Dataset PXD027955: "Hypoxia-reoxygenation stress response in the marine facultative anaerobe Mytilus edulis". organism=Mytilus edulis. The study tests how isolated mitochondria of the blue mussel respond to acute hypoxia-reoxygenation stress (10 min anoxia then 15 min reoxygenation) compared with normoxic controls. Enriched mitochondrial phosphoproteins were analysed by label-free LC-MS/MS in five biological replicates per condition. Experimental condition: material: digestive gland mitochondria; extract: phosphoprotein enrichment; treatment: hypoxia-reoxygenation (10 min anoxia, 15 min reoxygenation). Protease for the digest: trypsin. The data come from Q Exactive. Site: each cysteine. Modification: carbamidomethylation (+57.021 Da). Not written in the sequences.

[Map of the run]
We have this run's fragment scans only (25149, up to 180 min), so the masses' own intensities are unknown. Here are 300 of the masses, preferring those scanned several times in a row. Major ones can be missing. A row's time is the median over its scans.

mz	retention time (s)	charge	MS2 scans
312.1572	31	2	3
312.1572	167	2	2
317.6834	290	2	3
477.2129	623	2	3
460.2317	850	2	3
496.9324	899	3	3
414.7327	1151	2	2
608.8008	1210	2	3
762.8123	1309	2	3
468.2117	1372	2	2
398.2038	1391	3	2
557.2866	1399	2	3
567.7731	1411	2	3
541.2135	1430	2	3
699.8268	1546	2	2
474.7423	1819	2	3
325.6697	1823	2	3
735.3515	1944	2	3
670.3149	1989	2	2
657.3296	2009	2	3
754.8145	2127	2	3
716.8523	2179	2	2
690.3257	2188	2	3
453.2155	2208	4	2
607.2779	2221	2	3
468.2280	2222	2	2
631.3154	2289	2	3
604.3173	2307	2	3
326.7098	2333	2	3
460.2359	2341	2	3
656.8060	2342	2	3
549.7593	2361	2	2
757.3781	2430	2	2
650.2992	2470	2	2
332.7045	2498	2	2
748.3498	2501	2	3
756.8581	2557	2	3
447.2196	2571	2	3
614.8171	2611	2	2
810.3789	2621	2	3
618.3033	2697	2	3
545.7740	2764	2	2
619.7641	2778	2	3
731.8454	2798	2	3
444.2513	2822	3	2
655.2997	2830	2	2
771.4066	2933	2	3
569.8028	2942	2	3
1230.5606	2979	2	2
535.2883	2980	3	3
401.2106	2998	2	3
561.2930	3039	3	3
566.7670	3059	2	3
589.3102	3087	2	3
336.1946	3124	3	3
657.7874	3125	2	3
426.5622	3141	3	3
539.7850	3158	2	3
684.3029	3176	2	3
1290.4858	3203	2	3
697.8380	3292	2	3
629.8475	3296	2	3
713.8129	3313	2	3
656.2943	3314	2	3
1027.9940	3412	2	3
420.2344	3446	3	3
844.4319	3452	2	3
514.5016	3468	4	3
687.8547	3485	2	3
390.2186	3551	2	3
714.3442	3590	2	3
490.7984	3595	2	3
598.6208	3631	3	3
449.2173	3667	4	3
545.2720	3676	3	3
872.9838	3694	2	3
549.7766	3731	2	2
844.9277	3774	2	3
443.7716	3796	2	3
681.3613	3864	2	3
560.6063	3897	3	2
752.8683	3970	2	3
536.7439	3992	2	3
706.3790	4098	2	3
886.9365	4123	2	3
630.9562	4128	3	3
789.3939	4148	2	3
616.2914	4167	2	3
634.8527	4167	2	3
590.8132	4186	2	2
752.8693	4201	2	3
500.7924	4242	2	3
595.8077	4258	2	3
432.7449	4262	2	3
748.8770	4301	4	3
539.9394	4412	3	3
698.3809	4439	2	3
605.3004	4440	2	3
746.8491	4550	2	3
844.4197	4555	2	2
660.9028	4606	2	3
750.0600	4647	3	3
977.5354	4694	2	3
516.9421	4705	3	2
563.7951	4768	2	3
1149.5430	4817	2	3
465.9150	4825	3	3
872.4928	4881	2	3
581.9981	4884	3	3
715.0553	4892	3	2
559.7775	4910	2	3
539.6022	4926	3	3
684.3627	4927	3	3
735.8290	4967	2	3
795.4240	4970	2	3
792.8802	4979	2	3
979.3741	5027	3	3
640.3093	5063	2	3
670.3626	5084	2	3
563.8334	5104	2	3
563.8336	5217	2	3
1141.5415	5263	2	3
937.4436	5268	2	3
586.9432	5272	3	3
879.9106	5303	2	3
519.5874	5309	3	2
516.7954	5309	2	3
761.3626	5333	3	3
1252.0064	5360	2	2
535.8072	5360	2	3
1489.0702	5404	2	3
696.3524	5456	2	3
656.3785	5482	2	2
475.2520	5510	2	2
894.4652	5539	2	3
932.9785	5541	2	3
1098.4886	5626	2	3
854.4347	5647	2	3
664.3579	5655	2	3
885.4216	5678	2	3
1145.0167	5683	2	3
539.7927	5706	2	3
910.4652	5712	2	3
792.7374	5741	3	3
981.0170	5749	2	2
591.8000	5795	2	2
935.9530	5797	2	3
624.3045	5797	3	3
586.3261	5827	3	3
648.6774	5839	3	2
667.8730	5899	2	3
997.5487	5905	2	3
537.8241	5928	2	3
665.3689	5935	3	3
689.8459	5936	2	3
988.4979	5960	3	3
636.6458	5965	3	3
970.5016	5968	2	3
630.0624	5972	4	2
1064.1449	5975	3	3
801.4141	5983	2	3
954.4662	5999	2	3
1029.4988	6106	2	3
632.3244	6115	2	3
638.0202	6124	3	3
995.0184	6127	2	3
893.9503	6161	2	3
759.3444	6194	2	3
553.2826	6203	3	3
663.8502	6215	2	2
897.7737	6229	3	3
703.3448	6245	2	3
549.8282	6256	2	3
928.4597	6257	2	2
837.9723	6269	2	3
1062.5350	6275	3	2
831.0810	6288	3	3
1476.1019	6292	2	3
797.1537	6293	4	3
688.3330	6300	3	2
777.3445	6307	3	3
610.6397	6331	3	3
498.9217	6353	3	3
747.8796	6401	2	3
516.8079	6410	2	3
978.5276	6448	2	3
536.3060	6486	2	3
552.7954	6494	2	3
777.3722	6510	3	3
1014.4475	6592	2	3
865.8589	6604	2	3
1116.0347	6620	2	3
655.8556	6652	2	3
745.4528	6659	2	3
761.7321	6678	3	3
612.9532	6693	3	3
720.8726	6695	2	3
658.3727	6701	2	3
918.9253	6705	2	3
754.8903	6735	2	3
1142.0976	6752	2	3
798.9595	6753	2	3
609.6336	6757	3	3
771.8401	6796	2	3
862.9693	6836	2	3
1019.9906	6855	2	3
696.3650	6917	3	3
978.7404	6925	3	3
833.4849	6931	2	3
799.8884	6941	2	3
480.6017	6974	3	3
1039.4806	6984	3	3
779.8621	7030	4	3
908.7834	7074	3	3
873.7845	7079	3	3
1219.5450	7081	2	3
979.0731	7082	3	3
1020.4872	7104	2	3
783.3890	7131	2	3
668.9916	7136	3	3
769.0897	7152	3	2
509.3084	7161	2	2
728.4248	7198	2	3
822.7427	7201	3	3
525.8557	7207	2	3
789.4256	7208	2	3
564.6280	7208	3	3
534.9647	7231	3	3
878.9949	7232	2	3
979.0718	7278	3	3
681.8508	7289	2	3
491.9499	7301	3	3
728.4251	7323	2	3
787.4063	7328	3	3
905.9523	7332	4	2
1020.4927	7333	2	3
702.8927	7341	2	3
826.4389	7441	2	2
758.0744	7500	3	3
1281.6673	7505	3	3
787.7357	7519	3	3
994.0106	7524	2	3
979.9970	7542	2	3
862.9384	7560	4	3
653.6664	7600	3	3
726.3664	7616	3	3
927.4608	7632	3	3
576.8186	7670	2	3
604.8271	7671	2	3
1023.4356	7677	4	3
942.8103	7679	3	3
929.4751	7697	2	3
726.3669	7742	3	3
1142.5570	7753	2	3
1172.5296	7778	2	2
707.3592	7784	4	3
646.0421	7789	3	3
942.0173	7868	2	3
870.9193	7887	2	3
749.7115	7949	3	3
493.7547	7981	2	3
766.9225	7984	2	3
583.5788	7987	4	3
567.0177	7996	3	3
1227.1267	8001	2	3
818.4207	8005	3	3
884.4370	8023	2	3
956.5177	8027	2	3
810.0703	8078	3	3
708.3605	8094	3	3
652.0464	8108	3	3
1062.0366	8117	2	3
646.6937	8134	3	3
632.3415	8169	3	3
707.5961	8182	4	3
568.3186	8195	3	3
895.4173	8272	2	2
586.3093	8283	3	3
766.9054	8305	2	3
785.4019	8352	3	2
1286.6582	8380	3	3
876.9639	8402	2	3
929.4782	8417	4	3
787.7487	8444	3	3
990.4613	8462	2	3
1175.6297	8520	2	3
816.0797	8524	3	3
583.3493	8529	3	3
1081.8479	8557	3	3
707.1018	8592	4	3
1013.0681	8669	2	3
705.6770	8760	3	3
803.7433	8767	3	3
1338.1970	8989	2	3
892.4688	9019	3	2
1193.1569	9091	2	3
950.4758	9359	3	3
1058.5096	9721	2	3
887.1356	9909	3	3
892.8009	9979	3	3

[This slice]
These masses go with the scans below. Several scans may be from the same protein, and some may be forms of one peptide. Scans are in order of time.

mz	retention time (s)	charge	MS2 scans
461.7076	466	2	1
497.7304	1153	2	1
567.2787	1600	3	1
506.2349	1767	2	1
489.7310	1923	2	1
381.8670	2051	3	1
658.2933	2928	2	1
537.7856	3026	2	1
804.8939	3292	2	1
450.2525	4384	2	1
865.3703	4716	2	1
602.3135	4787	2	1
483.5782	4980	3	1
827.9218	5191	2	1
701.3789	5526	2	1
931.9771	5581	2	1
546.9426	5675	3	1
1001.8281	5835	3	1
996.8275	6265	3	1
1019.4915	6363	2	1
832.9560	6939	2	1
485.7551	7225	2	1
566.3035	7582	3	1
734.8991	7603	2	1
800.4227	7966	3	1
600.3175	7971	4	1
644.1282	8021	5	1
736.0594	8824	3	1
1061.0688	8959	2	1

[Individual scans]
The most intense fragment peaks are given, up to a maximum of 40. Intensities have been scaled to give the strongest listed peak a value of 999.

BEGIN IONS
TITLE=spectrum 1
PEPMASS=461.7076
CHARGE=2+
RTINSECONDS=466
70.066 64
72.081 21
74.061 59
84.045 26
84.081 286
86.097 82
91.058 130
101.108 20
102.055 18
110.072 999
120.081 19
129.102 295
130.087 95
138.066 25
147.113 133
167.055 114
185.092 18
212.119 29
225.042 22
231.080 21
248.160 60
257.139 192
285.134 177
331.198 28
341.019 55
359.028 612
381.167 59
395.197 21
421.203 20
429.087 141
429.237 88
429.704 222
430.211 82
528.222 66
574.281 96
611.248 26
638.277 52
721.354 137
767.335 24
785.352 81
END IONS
Plausible peptides:
1. HFNEM[+15.9949]TK, probability 0.99
Matched peaks: immonium T = 74.061 | immonium E-H2O = 84.045 | immonium K-NH3 = 84.081 | immonium K = 101.108 | immonium E = 102.055 | immonium H = 110.072 | immonium F = 120.081 | y1-H2O+ = 129.102 | y1-NH3+ = 130.087 | y1+ = 147.113 | y2+ = 248.160 | a2+ = 257.139 | b2+ = 285.134 | y3-CH4SO+ = 331.198 | b3-H2O+ = 381.167 | y3+ = 395.197 | b4+ = 528.222 | y5-CH4SO+ = 574.281 | y5+ = 638.277 | y6-CH4SO+ = 721.354 | y6-H2O+ = 767.335 | y6+ = 785.352

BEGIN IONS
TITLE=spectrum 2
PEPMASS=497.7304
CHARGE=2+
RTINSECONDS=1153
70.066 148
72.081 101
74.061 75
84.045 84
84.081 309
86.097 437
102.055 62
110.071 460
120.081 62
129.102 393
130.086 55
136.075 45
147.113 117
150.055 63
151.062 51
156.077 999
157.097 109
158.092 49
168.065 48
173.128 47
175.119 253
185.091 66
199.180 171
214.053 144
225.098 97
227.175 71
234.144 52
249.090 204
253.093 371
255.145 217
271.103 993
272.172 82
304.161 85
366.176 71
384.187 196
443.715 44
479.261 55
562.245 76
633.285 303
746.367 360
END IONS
Plausible peptides:
1. TM[+15.9949]IAEEER, probability 0.99
Matched peaks: a1+ = 74.061 | immonium E-H2O = 84.045 | immonium L/I = 86.097 | immonium E = 102.055 | y1-NH3+ = 158.092 | y1+ = 175.119 | b2-CH4SO+ = 185.091 | b2+ = 249.090 | y2+ = 304.161 | y5+ = 633.285 | y6+ = 746.367

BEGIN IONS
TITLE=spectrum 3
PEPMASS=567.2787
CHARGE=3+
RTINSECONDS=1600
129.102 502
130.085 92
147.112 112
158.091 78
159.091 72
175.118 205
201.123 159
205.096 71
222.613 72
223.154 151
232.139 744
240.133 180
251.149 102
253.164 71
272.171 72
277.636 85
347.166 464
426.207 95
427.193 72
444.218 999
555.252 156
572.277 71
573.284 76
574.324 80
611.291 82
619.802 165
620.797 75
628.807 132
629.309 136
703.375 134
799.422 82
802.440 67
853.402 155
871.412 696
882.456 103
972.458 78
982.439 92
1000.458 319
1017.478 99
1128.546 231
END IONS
Plausible peptides:
1. EVLREEDEKQPN[+0.9840]GR, probability 0.99
Matched peaks: y1-NH3+ = 158.091 | y1+ = 175.118 | a2+ = 201.123 | y4++ = 222.613 | y2+ = 232.139 | y3+ = 347.166 | y4-H2O+ = 426.207 | y4-NH3+ = 427.193 | y4+ = 444.218 | y5-NH3+ = 555.252 | y5+ = 572.277 | b10-H2O++ = 619.802 | b10++ = 628.807 | b10++ M+1 = 629.309 | b7-H2O+ = 853.402 | b7+ = 871.412 | a8+ = 972.458 | b8-H2O+ = 982.439 | b8+ = 1000.458 | b9+ = 1128.546

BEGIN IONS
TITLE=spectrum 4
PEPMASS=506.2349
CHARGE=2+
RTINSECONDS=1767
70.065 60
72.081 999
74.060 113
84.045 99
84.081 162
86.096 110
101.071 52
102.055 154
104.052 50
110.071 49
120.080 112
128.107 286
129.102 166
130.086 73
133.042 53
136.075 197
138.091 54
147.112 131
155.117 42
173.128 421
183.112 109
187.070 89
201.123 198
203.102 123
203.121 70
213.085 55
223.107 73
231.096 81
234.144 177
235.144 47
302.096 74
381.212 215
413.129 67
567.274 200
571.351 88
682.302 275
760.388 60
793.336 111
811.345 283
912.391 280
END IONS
Plausible peptides:
1. VTEDGEFSK, probability 0.99
Matched peaks: immonium V = 72.081 | immonium T = 74.060 | immonium E-H2O = 84.045 | immonium K-NH3 = 84.081 | immonium E = 102.055 | immonium F = 120.080 | y1-H2O+ = 129.102 | y1-NH3+ = 130.086 | y1+ = 147.112 | a2+ = 173.128 | b2-H2O+ = 183.112 | internal GE = 187.070 | b2+ = 201.123 | internal TE-CO = 203.102 | internal TE-H2O = 213.085 | internal TE = 231.096 | y2+ = 234.144 | internal EDG = 302.096 | y3+ = 381.212 | y5+ = 567.274 | y6+ = 682.302 | y7-H2O+ = 793.336 | y7+ = 811.345 | y8+ = 912.391

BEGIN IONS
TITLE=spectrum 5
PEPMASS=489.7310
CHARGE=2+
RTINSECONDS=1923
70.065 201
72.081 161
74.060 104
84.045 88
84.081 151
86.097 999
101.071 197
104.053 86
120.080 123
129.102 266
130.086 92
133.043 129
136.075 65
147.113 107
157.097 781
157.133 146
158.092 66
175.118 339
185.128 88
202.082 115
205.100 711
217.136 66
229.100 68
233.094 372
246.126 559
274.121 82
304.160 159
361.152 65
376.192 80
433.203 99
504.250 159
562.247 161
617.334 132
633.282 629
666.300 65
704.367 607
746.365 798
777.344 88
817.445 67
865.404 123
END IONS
Against scan 2, this peptide measures about 16.00 Da lighter. The peaks in common include that scan's y1+, y2+, y5+ and y6+. Shifted by that mass: that scan's b2+ to 233.094.
Plausible peptides:
1. TMIAEEER, probability 0.99
Matched peaks: a1+ = 74.060 | immonium E-H2O = 84.045 | immonium L/I = 86.097 | immonium M = 104.053 | internal IA-CO = 157.133 | y1-NH3+ = 158.092 | y1+ = 175.118 | internal IA = 185.128 | a2+ = 205.100 | b2+ = 233.094 | y2+ = 304.160 | y3+ = 433.203 | y4+ = 562.247 | y5+ = 633.282 | y6+ = 746.365

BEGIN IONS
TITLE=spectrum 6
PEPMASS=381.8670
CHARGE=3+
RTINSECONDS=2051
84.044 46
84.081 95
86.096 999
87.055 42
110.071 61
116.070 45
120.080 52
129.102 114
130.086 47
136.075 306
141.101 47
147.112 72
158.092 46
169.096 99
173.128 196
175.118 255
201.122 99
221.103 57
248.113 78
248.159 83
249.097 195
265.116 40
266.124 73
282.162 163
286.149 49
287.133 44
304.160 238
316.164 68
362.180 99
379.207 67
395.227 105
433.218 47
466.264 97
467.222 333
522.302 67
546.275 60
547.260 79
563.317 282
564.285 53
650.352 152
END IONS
Plausible peptides:
1. QHLANIYER, probability 0.99
Matched peaks: immonium E-H2O = 84.044 | immonium L/I = 86.096 | immonium N = 87.055 | immonium H = 110.071 | immonium Y = 136.075 | y1-NH3+ = 158.092 | y1+ = 175.118 | b2-H2O+ = 248.113 | b2-NH3+ = 249.097 | b2+ = 266.124 | y2-H2O+ = 286.149 | y2-NH3+ = 287.133 | y2+ = 304.160 | b3-NH3+ = 362.180 | b3+ = 379.207 | b4-NH3+ = 433.218 | y3+ = 467.222 | b5-H2O+ = 546.275 | b5-NH3+ = 547.260 | b5+ = 564.285

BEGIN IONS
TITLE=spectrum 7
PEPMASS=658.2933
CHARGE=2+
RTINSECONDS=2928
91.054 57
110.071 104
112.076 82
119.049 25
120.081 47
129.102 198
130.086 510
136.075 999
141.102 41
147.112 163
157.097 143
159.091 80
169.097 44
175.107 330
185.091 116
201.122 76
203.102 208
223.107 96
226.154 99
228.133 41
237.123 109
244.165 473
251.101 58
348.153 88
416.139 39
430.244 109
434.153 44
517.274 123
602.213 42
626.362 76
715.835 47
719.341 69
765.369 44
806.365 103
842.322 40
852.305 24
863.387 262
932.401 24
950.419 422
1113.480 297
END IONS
Plausible peptides:
1. TTYSGSSDSWPK, probability 0.99
Matched peaks: y1-H2O+ = 129.102 | y1-NH3+ = 130.086 | immonium Y = 136.075 | y1+ = 147.112 | immonium W = 159.091 | a2+ = 175.107 | b2-H2O+ = 185.091 | b2+ = 203.102 | internal YS-CO = 223.107 | y2-H2O+ = 226.154 | y2+ = 244.165 | internal YS = 251.101 | b3-H2O+ = 348.153 | y3+ = 430.244 | y4+ = 517.274 | y7+ = 806.365 | y8+ = 863.387 | y9-H2O+ = 932.401 | y9+ = 950.419 | y10+ = 1113.480

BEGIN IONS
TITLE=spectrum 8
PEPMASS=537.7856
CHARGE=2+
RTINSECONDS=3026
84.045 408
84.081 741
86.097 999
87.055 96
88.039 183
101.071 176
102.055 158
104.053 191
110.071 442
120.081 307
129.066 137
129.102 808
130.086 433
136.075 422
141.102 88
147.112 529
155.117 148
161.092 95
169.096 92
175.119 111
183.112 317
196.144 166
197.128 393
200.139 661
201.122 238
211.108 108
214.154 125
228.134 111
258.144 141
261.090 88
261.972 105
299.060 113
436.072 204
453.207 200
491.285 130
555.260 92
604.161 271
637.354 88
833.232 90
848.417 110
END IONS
Plausible peptides:
1. EVAHFTLEK as its M+1 isotope, probability 0.55
2. other, probability 0.45
Matched peaks: immonium E-H2O = 84.045 | immonium K-NH3 = 84.081 | immonium L/I = 86.097 | a1+ = 102.055 | immonium H = 110.071 | immonium F = 120.081 | y1-H2O+ = 129.102 | y1-NH3+ = 130.086 | y1+ = 147.112 | a2+ = 201.122 | b2-H2O+ = 211.108 | y2-H2O+ = 258.144 | y5+ = 637.354

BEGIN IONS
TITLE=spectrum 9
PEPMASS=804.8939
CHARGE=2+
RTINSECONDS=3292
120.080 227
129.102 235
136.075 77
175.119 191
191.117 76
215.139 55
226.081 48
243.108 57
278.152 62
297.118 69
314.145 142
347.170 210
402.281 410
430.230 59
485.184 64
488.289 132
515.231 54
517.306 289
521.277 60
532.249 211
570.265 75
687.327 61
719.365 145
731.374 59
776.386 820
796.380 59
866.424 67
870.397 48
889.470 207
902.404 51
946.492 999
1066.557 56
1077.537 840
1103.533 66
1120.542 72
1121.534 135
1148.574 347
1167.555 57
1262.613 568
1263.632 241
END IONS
Plausible peptides:
1. FAQNAMGIGSDDKVR, probability 0.99
Matched peaks: immonium F = 120.080 | y1+ = 175.119 | a2+ = 191.117 | internal QN = 243.108 | internal AQN = 314.145 | b3+ = 347.170 | y3+ = 402.281 | y4+ = 517.306 | b5+ = 532.249 | y13-NH3++ = 687.327 | y6+ = 719.365 | y7+ = 776.386 | parent-NH3++ = 796.380 | y8+ = 889.470 | y9+ = 946.492 | y10+ = 1077.537 | y11+ = 1148.574 | y12+ = 1262.613

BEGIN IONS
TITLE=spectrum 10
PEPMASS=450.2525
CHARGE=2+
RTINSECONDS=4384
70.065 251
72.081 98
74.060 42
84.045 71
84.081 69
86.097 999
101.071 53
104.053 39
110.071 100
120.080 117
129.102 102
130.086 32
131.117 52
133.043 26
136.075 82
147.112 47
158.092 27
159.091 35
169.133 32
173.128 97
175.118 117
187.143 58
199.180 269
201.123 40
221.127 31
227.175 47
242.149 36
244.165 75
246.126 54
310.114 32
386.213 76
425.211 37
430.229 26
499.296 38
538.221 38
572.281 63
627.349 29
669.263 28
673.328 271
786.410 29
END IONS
Plausible peptides:
1. LITFSYR, probability 0.98
Matched peaks: immonium T = 74.060 | immonium L/I = 86.097 | immonium F = 120.080 | immonium Y = 136.075 | y1-NH3+ = 158.092 | y1+ = 175.118 | a2+ = 199.180 | b2+ = 227.175 | y3+ = 425.211 | y4+ = 572.281 | y5+ = 673.328 | y6+ = 786.410

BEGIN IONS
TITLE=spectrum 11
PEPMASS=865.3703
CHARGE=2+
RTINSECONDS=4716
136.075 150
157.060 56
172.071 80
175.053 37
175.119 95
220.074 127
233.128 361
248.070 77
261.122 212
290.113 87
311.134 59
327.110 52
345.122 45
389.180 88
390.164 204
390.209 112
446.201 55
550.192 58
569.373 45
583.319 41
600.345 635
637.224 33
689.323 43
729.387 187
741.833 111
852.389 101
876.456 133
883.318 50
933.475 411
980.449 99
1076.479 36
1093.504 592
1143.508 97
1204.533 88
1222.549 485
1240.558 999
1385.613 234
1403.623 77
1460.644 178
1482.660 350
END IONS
Plausible peptides:
1. CSPYECGFEPIGSAR, probability 0.99
Matched peaks: immonium Y = 136.075 | y1+ = 175.119 | a2+ = 220.074 | internal PY-CO = 233.128 | b2+ = 248.070 | internal PY = 261.122 | b3-H2O+ = 327.110 | b3+ = 345.122 | internal PYE = 390.164 | y4+ = 390.209 | internal PYEC = 550.192 | y6-NH3+ = 583.319 | y6+ = 600.345 | b5+ = 637.224 | y7+ = 729.387 | y13++ = 741.833 | y8+ = 876.456 | y9+ = 933.475 | y10-NH3+ = 1076.479 | y10+ = 1093.504 | y11-H2O+ = 1204.533 | y11+ = 1222.549 | y12+ = 1385.613 | y13+ = 1482.660

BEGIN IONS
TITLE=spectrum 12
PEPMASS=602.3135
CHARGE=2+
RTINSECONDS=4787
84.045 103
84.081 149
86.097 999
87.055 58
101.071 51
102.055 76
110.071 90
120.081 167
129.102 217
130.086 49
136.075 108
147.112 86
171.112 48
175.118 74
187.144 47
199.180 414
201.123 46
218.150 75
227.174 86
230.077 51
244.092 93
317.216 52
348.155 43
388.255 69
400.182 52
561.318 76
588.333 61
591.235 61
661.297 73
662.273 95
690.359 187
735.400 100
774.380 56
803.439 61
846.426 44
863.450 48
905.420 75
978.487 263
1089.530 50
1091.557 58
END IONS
Plausible peptides:
1. LGNDIELICR as its M+1 isotope, probability 0.95
Matched peaks: immonium E-H2O = 84.045 | immonium L/I = 86.097 | immonium N = 87.055 | immonium E = 102.055 | b2+ = 171.112 | y1+ = 175.118 | b4+ = 400.182 | y4+ = 561.318 | y5+ = 690.359 | y6+ = 803.439 | y9+ = 1089.530

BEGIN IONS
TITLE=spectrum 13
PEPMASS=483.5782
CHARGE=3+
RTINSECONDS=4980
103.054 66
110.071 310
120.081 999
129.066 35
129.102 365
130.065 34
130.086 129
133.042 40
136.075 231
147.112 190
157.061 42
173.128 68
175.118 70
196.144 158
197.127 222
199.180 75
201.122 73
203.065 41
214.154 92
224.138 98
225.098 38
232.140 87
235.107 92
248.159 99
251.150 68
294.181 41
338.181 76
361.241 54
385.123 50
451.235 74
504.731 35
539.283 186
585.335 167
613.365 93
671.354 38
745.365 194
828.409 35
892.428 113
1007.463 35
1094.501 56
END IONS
Plausible peptides:
1. QLLSDFCSHLTK, probability 0.99
Matched peaks: immonium H = 110.071 | immonium F = 120.081 | y1-H2O+ = 129.102 | y1-NH3+ = 130.086 | immonium C(cam) = 133.042 | y1+ = 147.112 | internal LS-CO = 173.128 | internal LS = 201.122 | internal SD = 203.065 | a2+ = 214.154 | b2-H2O+ = 224.138 | internal SH = 225.098 | y2+ = 248.159 | internal HL = 251.150 | internal SHL = 338.181 | y3+ = 361.241 | b5-H2O+ = 539.283 | y5+ = 585.335 | y6+ = 745.365 | y7+ = 892.428 | y8+ = 1007.463 | y9+ = 1094.501

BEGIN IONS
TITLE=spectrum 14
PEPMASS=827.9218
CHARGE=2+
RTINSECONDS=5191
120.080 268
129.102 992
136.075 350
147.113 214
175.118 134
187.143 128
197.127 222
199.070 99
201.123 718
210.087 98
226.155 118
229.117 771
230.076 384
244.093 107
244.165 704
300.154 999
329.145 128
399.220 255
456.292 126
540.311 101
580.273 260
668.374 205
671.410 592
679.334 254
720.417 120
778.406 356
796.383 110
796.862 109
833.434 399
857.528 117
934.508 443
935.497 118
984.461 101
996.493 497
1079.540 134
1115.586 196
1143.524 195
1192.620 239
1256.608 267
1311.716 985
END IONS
Plausible peptides:
1. DIAVIM[+15.9949]YTSGSTGVPK, probability 0.99
Matched peaks: y1-H2O+ = 129.102 | immonium Y = 136.075 | y1+ = 147.113 | internal VP = 197.127 | a2+ = 201.123 | y2-H2O+ = 226.155 | b2+ = 229.117 | y2+ = 244.165 | b3+ = 300.154 | b4+ = 399.220 | y9+ = 833.434 | y10+ = 996.493 | y11+ = 1143.524 | y12-CH4SO+ = 1192.620 | y12+ = 1256.608

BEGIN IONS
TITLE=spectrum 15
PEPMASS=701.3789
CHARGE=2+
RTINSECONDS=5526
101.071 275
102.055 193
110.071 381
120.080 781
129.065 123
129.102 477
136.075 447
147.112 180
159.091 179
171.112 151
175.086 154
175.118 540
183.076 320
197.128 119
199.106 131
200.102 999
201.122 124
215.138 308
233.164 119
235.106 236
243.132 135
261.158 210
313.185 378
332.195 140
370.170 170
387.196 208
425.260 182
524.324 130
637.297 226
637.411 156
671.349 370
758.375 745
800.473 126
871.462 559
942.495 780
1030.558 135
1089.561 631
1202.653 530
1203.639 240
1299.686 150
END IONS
Plausible peptides:
1. AQLFALSGVQPDR, probability 0.99
Matched peaks: immonium Q = 101.071 | immonium F = 120.080 | y1+ = 175.118 | b2-NH3+ = 183.076 | b2+ = 200.102 | internal LS = 201.122 | internal LF-CO = 233.164 | internal LF = 261.158 | b3+ = 313.185 | internal LFA = 332.195 | y3-NH3+ = 370.170 | y3+ = 387.196 | y6+ = 671.349 | y7+ = 758.375 | y8+ = 871.462 | y9+ = 942.495 | y10+ = 1089.561 | y11+ = 1202.653

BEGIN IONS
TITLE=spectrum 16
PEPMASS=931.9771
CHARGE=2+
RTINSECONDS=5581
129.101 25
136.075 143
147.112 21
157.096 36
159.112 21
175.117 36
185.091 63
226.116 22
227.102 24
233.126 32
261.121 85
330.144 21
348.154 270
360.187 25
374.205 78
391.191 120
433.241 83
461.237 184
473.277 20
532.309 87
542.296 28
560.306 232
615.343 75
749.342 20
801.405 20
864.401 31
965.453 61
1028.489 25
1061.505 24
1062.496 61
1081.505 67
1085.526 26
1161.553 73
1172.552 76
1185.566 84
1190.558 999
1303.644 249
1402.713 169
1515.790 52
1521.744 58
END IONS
Plausible peptides:
1. SPYIVIPQTGTLSDSER, probability 0.99
Matched peaks: immonium Y = 136.075 | a2+ = 157.096 | y1+ = 175.117 | b2+ = 185.091 | internal PQ = 226.116 | internal PY-CO = 233.126 | internal PY = 261.121 | b3-H2O+ = 330.144 | b3+ = 348.154 | internal PYI = 374.205 | y3+ = 391.191 | a4+ = 433.241 | b4+ = 461.237 | internal PYIV = 473.277 | a5+ = 532.309 | b5-H2O+ = 542.296 | b5+ = 560.306 | y8+ = 864.401 | y9+ = 965.453 | y11-H2O+ = 1172.552 | y11+ = 1190.558 | y12+ = 1303.644 | y13+ = 1402.713 | y14+ = 1515.790

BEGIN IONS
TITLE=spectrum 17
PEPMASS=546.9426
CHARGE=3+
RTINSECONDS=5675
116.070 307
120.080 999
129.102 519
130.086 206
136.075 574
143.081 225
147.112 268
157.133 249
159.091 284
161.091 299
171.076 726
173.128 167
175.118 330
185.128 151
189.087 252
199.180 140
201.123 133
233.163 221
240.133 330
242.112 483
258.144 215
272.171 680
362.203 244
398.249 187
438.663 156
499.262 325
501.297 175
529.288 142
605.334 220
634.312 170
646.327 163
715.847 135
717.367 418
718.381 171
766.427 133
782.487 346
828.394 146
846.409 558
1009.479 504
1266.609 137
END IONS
Plausible peptides:
1. STALGSLYEAFHSQK, probability 0.99
Matched peaks: immonium F = 120.080 | y1-H2O+ = 129.102 | y1-NH3+ = 130.086 | immonium Y = 136.075 | y1+ = 147.112 | internal AL-CO = 157.133 | a2+ = 161.091 | b2-H2O+ = 171.076 | internal SL-CO = 173.128 | internal AL = 185.128 | b2+ = 189.087 | internal SL = 201.123 | b3-H2O+ = 242.112 | y2-NH3+ = 258.144 | y3+ = 362.203 | y4+ = 499.262 | y5+ = 646.327 | y6+ = 717.367 | y7-H2O+ = 828.394 | y7+ = 846.409 | y8+ = 1009.479 | y11+ = 1266.609

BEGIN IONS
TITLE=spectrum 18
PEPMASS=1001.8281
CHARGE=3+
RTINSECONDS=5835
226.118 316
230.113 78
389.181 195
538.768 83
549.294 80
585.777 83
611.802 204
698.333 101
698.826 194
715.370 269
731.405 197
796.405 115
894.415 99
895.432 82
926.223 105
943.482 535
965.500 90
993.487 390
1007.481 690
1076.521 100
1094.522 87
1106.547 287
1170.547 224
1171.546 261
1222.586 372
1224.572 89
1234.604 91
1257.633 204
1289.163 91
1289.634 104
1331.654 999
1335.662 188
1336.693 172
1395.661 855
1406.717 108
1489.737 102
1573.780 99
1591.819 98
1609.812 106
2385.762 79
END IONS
Plausible peptides:
1. GTLQGHGGWVTQIATTPQYPDM[+15.9949]VLSSSR, probability 0.90
Matched peaks: internal PQ = 226.118 | internal TQ = 230.113 | internal PQY = 389.181 | b11-H2O++ = 538.768 | y5+ = 549.294 | y10++ = 585.777 | b12++ = 611.802 | y12++ = 698.333 | y7-CH4SO+ = 731.405 | b16-NH3++ = 796.405 | b9+ = 894.415 | y9-CH4SO+ = 943.482 | a10+ = 965.500 | b10+ = 993.487 | y9+ = 1007.481 | b11-H2O+ = 1076.521 | b11+ = 1094.522 | y10-CH4SO+ = 1106.547 | y10+ = 1170.547 | y10+ M+1 = 1171.546 | b12+ = 1222.586 | y11-CH4SO+ = 1234.604 | y12-CH4SO+ = 1331.654 | b13+ = 1335.662 | y12+ = 1395.661 | b14+ = 1406.717 | b15-H2O+ = 1489.737

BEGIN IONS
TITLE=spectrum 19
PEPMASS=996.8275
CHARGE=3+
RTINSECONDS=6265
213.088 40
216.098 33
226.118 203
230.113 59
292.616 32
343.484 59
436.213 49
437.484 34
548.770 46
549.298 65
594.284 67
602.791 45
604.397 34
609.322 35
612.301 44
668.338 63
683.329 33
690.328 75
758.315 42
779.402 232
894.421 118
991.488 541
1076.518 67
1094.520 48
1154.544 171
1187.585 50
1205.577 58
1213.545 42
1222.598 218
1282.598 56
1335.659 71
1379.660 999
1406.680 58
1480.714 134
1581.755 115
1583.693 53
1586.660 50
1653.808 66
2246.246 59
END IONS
Plausible peptides:
1. GTLQGHGGWVTQIATTPQYPDMVLSSSR as its M+1 isotope, probability 0.90
Matched peaks: internal PD = 213.088 | internal PQ = 226.118 | internal TQ = 230.113 | y4+ = 436.213 | y5+ = 549.298 | b12-H2O++ = 602.791 | b13++ = 668.338 | y12++ = 690.328 | y7+ = 779.402 | b9+ = 894.421 | y9+ = 991.488 | b11-H2O+ = 1076.518 | b11+ = 1094.520 | y10+ = 1154.544 | b12-NH3+ = 1205.577 | b12+ = 1222.598 | y11+ = 1282.598 | b13+ = 1335.659 | y12+ = 1379.660 | y26-NH3++ = 1406.680 | y13+ = 1480.714 | y14+ = 1581.755

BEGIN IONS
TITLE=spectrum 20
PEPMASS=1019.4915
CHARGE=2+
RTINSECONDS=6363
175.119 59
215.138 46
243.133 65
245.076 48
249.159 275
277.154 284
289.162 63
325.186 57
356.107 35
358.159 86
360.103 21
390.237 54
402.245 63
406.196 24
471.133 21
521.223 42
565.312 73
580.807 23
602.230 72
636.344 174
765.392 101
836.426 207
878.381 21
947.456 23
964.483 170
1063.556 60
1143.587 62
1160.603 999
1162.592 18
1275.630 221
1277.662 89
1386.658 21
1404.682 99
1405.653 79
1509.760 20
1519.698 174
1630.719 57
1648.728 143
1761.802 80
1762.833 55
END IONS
Plausible peptides:
1. LYLEDEDPVQAEAYINR, probability 0.99
Matched peaks: y1+ = 175.119 | internal LE-CO = 215.138 | internal LE = 243.133 | internal ED = 245.076 | a2+ = 249.159 | b2+ = 277.154 | y2+ = 289.162 | internal PVQ = 325.186 | internal LED = 358.159 | internal DED = 360.103 | b3+ = 390.237 | y3+ = 402.245 | internal YLE = 406.196 | internal YLED = 521.223 | y4+ = 565.312 | y10++ = 580.807 | y5+ = 636.344 | y6+ = 765.392 | y7+ = 836.426 | b7+ = 878.381 | y8-NH3+ = 947.456 | y8+ = 964.483 | y9+ = 1063.556 | y10-NH3+ = 1143.587 | y10+ = 1160.603 | y11+ = 1275.630 | y12-H2O+ = 1386.658 | y12+ = 1404.682 | y13+ = 1519.698 | y14-H2O+ = 1630.719 | y14+ = 1648.728

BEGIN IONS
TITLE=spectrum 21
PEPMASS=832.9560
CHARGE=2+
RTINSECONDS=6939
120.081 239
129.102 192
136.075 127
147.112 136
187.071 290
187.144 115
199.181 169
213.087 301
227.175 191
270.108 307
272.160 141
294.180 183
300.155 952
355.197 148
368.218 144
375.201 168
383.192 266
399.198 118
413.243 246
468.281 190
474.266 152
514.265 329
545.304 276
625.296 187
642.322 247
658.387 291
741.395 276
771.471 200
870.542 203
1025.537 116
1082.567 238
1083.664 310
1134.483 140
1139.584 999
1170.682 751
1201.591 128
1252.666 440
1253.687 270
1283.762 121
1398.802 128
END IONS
Plausible peptides:
1. GEILLGGGNIVQGYFK, probability 0.99
Matched peaks: immonium F = 120.081 | y1-H2O+ = 129.102 | immonium Y = 136.075 | y1+ = 147.112 | b2+ = 187.071 | internal IL-CO = 199.181 | internal IL = 227.175 | a3+ = 272.160 | y2+ = 294.180 | b3+ = 300.155 | b4+ = 413.243 | y4+ = 514.265 | y5-NH3+ = 625.296 | y5+ = 642.322 | y6+ = 741.395 | y9+ = 1025.537 | y10+ = 1082.567 | y11+ = 1139.584 | y12+ = 1252.666

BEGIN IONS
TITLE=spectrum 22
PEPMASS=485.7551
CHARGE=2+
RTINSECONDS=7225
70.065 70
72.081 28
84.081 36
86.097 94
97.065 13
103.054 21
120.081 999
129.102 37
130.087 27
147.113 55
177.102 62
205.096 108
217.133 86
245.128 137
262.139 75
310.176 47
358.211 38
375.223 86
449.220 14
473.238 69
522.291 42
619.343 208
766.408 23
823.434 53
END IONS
Plausible peptides:
1. FGFPFLDK, probability 0.99
Matched peaks: immonium P = 70.065 | immonium K-NH3 = 84.081 | immonium L/I = 86.097 | immonium F = 120.081 | y1-H2O+ = 129.102 | y1-NH3+ = 130.087 | y1+ = 147.113 | a2+ = 177.102 | b2+ = 205.096 | internal FP-CO = 217.133 | internal FP = 245.128 | y2+ = 262.139 | y5++ = 310.176 | internal PFL = 358.211 | y3+ = 375.223 | b4+ = 449.220 | internal PFLD = 473.238 | y4+ = 522.291 | y5+ = 619.343 | y6+ = 766.408 | y7+ = 823.434

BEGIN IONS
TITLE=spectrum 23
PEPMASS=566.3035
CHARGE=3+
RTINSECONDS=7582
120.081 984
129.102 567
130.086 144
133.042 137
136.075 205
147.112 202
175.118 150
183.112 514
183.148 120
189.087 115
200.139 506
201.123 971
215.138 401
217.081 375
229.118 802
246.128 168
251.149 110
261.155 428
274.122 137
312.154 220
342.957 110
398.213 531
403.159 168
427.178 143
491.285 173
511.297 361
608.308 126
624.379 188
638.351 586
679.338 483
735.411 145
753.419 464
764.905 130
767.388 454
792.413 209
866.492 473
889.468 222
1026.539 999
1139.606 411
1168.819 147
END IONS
Plausible peptides:
1. LDLSEICLELLHNK, probability 0.99
Matched peaks: y1-H2O+ = 129.102 | y1-NH3+ = 130.086 | immonium C(cam) = 133.042 | y1+ = 147.112 | internal SE-CO = 189.087 | a2+ = 201.123 | internal SE = 217.081 | b2+ = 229.118 | internal IC-CO = 246.128 | internal LH = 251.149 | y2+ = 261.155 | internal IC = 274.122 | y3+ = 398.213 | y4+ = 511.297 | y5+ = 624.379 | y6-H2O+ = 735.411 | y6+ = 753.419 | b13-NH3++ = 767.388 | y13++ = 792.413 | y7+ = 866.492 | y8+ = 1026.539 | y9+ = 1139.606

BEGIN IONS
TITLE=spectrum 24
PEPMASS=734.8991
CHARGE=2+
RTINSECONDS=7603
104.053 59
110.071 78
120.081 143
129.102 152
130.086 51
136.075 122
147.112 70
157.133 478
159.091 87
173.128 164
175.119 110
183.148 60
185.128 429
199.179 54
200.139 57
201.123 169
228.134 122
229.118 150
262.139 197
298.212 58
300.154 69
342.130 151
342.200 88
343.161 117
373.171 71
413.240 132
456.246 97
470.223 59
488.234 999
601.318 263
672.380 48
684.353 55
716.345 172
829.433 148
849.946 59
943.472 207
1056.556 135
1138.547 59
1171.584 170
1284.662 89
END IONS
Plausible peptides:
1. ALLDLNIDLPEDK, probability 0.99
Matched peaks: y1-H2O+ = 129.102 | y1-NH3+ = 130.086 | y1+ = 147.112 | a2+ = 157.133 | b2+ = 185.128 | internal LN-CO = 200.139 | internal LD-CO = 201.123 | internal LN = 228.134 | internal LD = 229.118 | y2+ = 262.139 | b3+ = 298.212 | internal PED = 342.130 | internal LLD = 342.200 | internal DLN = 343.161 | y3-H2O+ = 373.171 | b4+ = 413.240 | internal LDLN = 456.246 | y4-H2O+ = 470.223 | y4+ = 488.234 | y5+ = 601.318 | y6+ = 716.345 | y7+ = 829.433 | y8+ = 943.472 | y9+ = 1056.556 | y10+ = 1171.584 | y11+ = 1284.662

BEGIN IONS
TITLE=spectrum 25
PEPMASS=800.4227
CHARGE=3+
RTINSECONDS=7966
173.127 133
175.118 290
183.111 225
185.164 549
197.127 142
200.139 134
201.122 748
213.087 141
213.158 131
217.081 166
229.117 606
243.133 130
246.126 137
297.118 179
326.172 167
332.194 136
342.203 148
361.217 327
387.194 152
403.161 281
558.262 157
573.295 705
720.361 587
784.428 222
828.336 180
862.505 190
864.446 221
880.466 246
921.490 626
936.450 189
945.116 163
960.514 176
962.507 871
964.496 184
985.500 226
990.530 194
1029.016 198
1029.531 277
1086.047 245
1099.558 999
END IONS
Plausible peptides:
1. LDLSEICLELLHNKFPDSVR as its M+1 isotope, probability 0.99
Matched peaks: y1+ = 175.118 | a2+ = 201.122 | internal PD = 213.087 | internal SE = 217.081 | b2+ = 229.117 | internal EI = 243.133 | b3+ = 342.203 | y3+ = 361.217 | internal EIC = 403.161 | y5+ = 573.295 | y6+ = 720.361 | y13++ = 784.428 | y14++ = 864.446 | y8+ = 962.507 | y16++ = 985.500 | y17++ = 1029.016 | y9+ = 1099.558

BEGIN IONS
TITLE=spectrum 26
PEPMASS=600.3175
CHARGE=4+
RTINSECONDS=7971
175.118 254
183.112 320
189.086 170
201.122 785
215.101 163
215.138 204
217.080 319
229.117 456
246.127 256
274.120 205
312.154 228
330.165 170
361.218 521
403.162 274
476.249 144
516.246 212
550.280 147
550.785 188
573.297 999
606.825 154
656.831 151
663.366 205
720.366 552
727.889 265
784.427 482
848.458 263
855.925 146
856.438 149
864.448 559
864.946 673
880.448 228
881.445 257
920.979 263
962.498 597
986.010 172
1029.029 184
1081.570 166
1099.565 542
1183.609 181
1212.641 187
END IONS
Relative to scan 23, this peptide measures about 701.35 Da heavier. Shared peaks include scan 23's b2+. Shifted by that mass: scan 23's y1+ to 848.458 (y7+ here), y2+ to 962.498 (y8+ here), y3+ to 1099.565 (y9+ here), y4+ to 1212.641 (y10+ here).
Plausible peptides:
1. LDLSEICLELLHNKFPDSVR, probability 0.99
Matched peaks: y1+ = 175.118 | internal SE-CO = 189.086 | a2+ = 201.122 | internal SE = 217.080 | b2+ = 229.117 | internal IC-CO = 246.127 | internal IC = 274.120 | internal LSE-H2O = 312.154 | internal LSE = 330.165 | y3+ = 361.218 | internal EIC = 403.162 | y4+ = 476.249 | internal EICL = 516.246 | y9++ = 550.280 | y9++ M+1 = 550.785 | y5+ = 573.297 | y10++ = 606.825 | y11++ = 663.366 | y6+ = 720.366 | y12++ = 727.889 | y13++ = 784.427 | y7+ = 848.458 | y14-NH3++ = 855.925 | y14++ = 864.448 | y14++ M+1 = 864.946 | y15++ = 920.979 | y8+ = 962.498 | y17++ = 1029.029 | y9+ = 1099.565 | y10+ = 1212.641

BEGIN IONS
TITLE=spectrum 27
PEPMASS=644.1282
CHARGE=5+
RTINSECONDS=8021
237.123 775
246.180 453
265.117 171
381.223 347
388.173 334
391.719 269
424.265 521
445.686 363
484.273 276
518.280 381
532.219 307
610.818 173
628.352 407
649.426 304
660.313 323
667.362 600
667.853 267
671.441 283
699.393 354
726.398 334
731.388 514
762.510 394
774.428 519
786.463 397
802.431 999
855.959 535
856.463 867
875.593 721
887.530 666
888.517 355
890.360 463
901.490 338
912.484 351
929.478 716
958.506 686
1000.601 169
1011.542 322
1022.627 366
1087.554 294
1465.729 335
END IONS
Plausible peptides: unknown

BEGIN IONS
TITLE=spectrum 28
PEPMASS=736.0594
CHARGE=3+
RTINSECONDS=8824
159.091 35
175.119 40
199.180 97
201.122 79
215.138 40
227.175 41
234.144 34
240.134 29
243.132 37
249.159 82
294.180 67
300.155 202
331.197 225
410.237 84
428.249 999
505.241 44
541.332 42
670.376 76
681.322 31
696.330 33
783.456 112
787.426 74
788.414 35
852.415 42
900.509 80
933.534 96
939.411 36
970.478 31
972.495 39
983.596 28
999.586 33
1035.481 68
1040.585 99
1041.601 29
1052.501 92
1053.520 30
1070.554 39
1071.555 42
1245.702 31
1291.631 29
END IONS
Plausible peptides:
1. LYNNISFAELGSLLEIPPSK as its M+1 isotope, probability 0.90
Matched peaks: internal LL-CO = 199.180 | internal IS = 201.122 | internal EL-CO = 215.138 | internal LL = 227.175 | y2+ = 234.144 | internal EL = 243.132 | a2+ = 249.159 | internal ELG = 300.155 | y3+ = 331.197 | y4-H2O+ = 410.237 | y4+ = 428.249 | b4+ = 505.241 | y5+ = 541.332 | y6+ = 670.376 | y7+ = 783.456 | b7+ = 852.415 | b9-NH3+ = 1035.481 | y10+ = 1040.585 | b9+ = 1052.501 | b12-H2O+ = 1291.631

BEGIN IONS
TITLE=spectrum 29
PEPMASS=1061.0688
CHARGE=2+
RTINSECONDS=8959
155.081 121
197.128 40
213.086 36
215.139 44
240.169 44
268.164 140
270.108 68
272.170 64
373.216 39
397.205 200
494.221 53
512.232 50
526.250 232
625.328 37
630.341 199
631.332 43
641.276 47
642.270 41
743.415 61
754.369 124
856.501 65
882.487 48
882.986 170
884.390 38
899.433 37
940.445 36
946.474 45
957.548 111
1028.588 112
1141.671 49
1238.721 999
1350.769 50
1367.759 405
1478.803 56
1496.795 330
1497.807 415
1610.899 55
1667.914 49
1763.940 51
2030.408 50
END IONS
Plausible peptides:
1. ELDPGLEEPIATLIWATPR, probability 0.99
Matched peaks: internal PG = 155.081 | internal DP = 213.086 | a2+ = 215.139 | internal PGL = 268.164 | internal DPG = 270.108 | y2+ = 272.170 | y3+ = 373.216 | internal PGLE = 397.205 | b5-H2O+ = 494.221 | b5+ = 512.232 | internal PGLEE = 526.250 | b6+ = 625.328 | y5+ = 630.341 | y6+ = 743.415 | b7+ = 754.369 | y7+ = 856.501 | y16++ = 882.487 | y8+ = 957.548 | y9+ = 1028.588 | y10+ = 1141.671 | y11+ = 1238.721 | y12+ = 1367.759 | y13-H2O+ = 1478.803 | y13+ = 1496.795 | y13+ M+1 = 1497.807 | y16+ = 1763.940

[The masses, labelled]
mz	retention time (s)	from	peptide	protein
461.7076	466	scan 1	HFNEM[+15.9949]TK	CCDC6 (A0A8S3UD39)
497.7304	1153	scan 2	TM[+15.9949]IAEEER	COP9 signalosome complex subunit 4 (A0A8S3RWI4)
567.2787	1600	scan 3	EVLREEDEKQPN[+0.9840]GR	long-chain-fatty-acid--CoA ligase (A0A8S3Q9C2)
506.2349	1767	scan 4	VTEDGEFSK	long-chain-fatty-acid--CoA ligase (A0A8S3Q9C2)
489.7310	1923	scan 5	TMIAEEER	COP9 signalosome complex subunit 4 (A0A8S3RWI4)
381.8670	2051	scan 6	QHLANIYER	COP9 signalosome complex subunit 4 (A0A8S3RWI4)
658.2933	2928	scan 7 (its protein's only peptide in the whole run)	TTYSGSSDSWPK	Apextrin C-terminal domain-containing protein (A0A8S3S6U3) (rests on one peptide)
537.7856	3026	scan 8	EVAHFTLEK as its M+1 isotope (uncertain)	COP9 signalosome complex subunit 4 (A0A8S3RWI4), if the peptide is right
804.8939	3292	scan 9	FAQNAMGIGSDDKVR	EPN (A0A8S3PRM5)
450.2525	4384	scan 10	LITFSYR	VPS13A_C (A0A8S3RV46)
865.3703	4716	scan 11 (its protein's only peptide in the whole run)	CSPYECGFEPIGSAR	ND3 (rests on one peptide)
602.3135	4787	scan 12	LGNDIELICR as its M+1 isotope	Eukaryotic translation initiation factor 3 subunit D (A0A8S3QU21)
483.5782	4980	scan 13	QLLSDFCSHLTK	COP9 signalosome complex subunit 4 (A0A8S3RWI4)
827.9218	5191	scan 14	DIAVIM[+15.9949]YTSGSTGVPK	long-chain-fatty-acid--CoA ligase (A0A8S3Q9C2)
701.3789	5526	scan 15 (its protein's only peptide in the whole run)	AQLFALSGVQPDR	Ubiquitin carboxyl-terminal hydrolase (A0A8S3RPP2) (rests on one peptide)
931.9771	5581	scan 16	SPYIVIPQTGTLSDSER	VPS13A_C (A0A8S3RV46)
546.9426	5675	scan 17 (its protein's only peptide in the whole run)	STALGSLYEAFHSQK	PARN (A0A8S3VE98) (rests on one peptide)
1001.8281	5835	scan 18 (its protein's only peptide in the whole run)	GTLQGHGGWVTQIATTPQYPDM[+15.9949]VLSSSR	Small ribosomal subunit protein RACK1 (A0A8S3QLL6) (rests on one peptide)
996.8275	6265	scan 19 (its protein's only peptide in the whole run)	GTLQGHGGWVTQIATTPQYPDMVLSSSR as its M+1 isotope	Small ribosomal subunit protein RACK1 (A0A8S3QLL6) (rests on one peptide)
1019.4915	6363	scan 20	LYLEDEDPVQAEAYINR	COP9 signalosome complex subunit 4 (A0A8S3RWI4)
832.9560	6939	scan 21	GEILLGGGNIVQGYFK	long-chain-fatty-acid--CoA ligase (A0A8S3Q9C2)
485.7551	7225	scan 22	FGFPFLDK	Flavin-containing monooxygenase (A0A8S3RID3)
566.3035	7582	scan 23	LDLSEICLELLHNK	ER membrane protein complex subunit 2 (A0A8S3SE89)
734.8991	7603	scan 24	ALLDLNIDLPEDK	Reticulon-like protein (A0A8S3UVX9)
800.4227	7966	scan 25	LDLSEICLELLHNKFPDSVR as its M+1 isotope	ER membrane protein complex subunit 2 (A0A8S3SE89)
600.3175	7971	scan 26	LDLSEICLELLHNKFPDSVR	ER membrane protein complex subunit 2 (A0A8S3SE89)
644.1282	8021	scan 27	not assigned	-
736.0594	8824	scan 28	LYNNISFAELGSLLEIPPSK as its M+1 isotope	COP9 signalosome complex subunit 4 (A0A8S3RWI4)
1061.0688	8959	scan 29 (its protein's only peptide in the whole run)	ELDPGLEEPIATLIWATPR	IST1 homolog (A0A8S3USD8) (rests on one peptide)

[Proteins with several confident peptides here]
- Scans 2, 5, 6, 13, 20 and 28: 5 peptides of COP9 signalosome complex subunit 4 (MEDL_24758, A0A8S3RWI4). These scans cover residues 577-588, 621-629, 667-683, 728-735 and 828-847 of its 920 residues. Scan 8 may belong here too.
- Scans 3, 4, 14 and 21: 4 peptides of long-chain-fatty-acid--CoA ligase (MEDL_7214, A0A8S3Q9C2). These scans cover residues 96-109, 268-283, 386-394 and 514-529 of its 706 residues.
- Scans 10 and 16: 2 peptides of VPS13A_C (MEDL_26449, A0A8S3RV46). These scans cover residues 1028-1044 and 1382-1388 of its 2455 residues.
- Scans 23, 25 and 26: 2 peptides of ER membrane protein complex subunit 2 (MEDL_30555, A0A8S3SE89). These scans cover residues 64-83 of its 280 residues.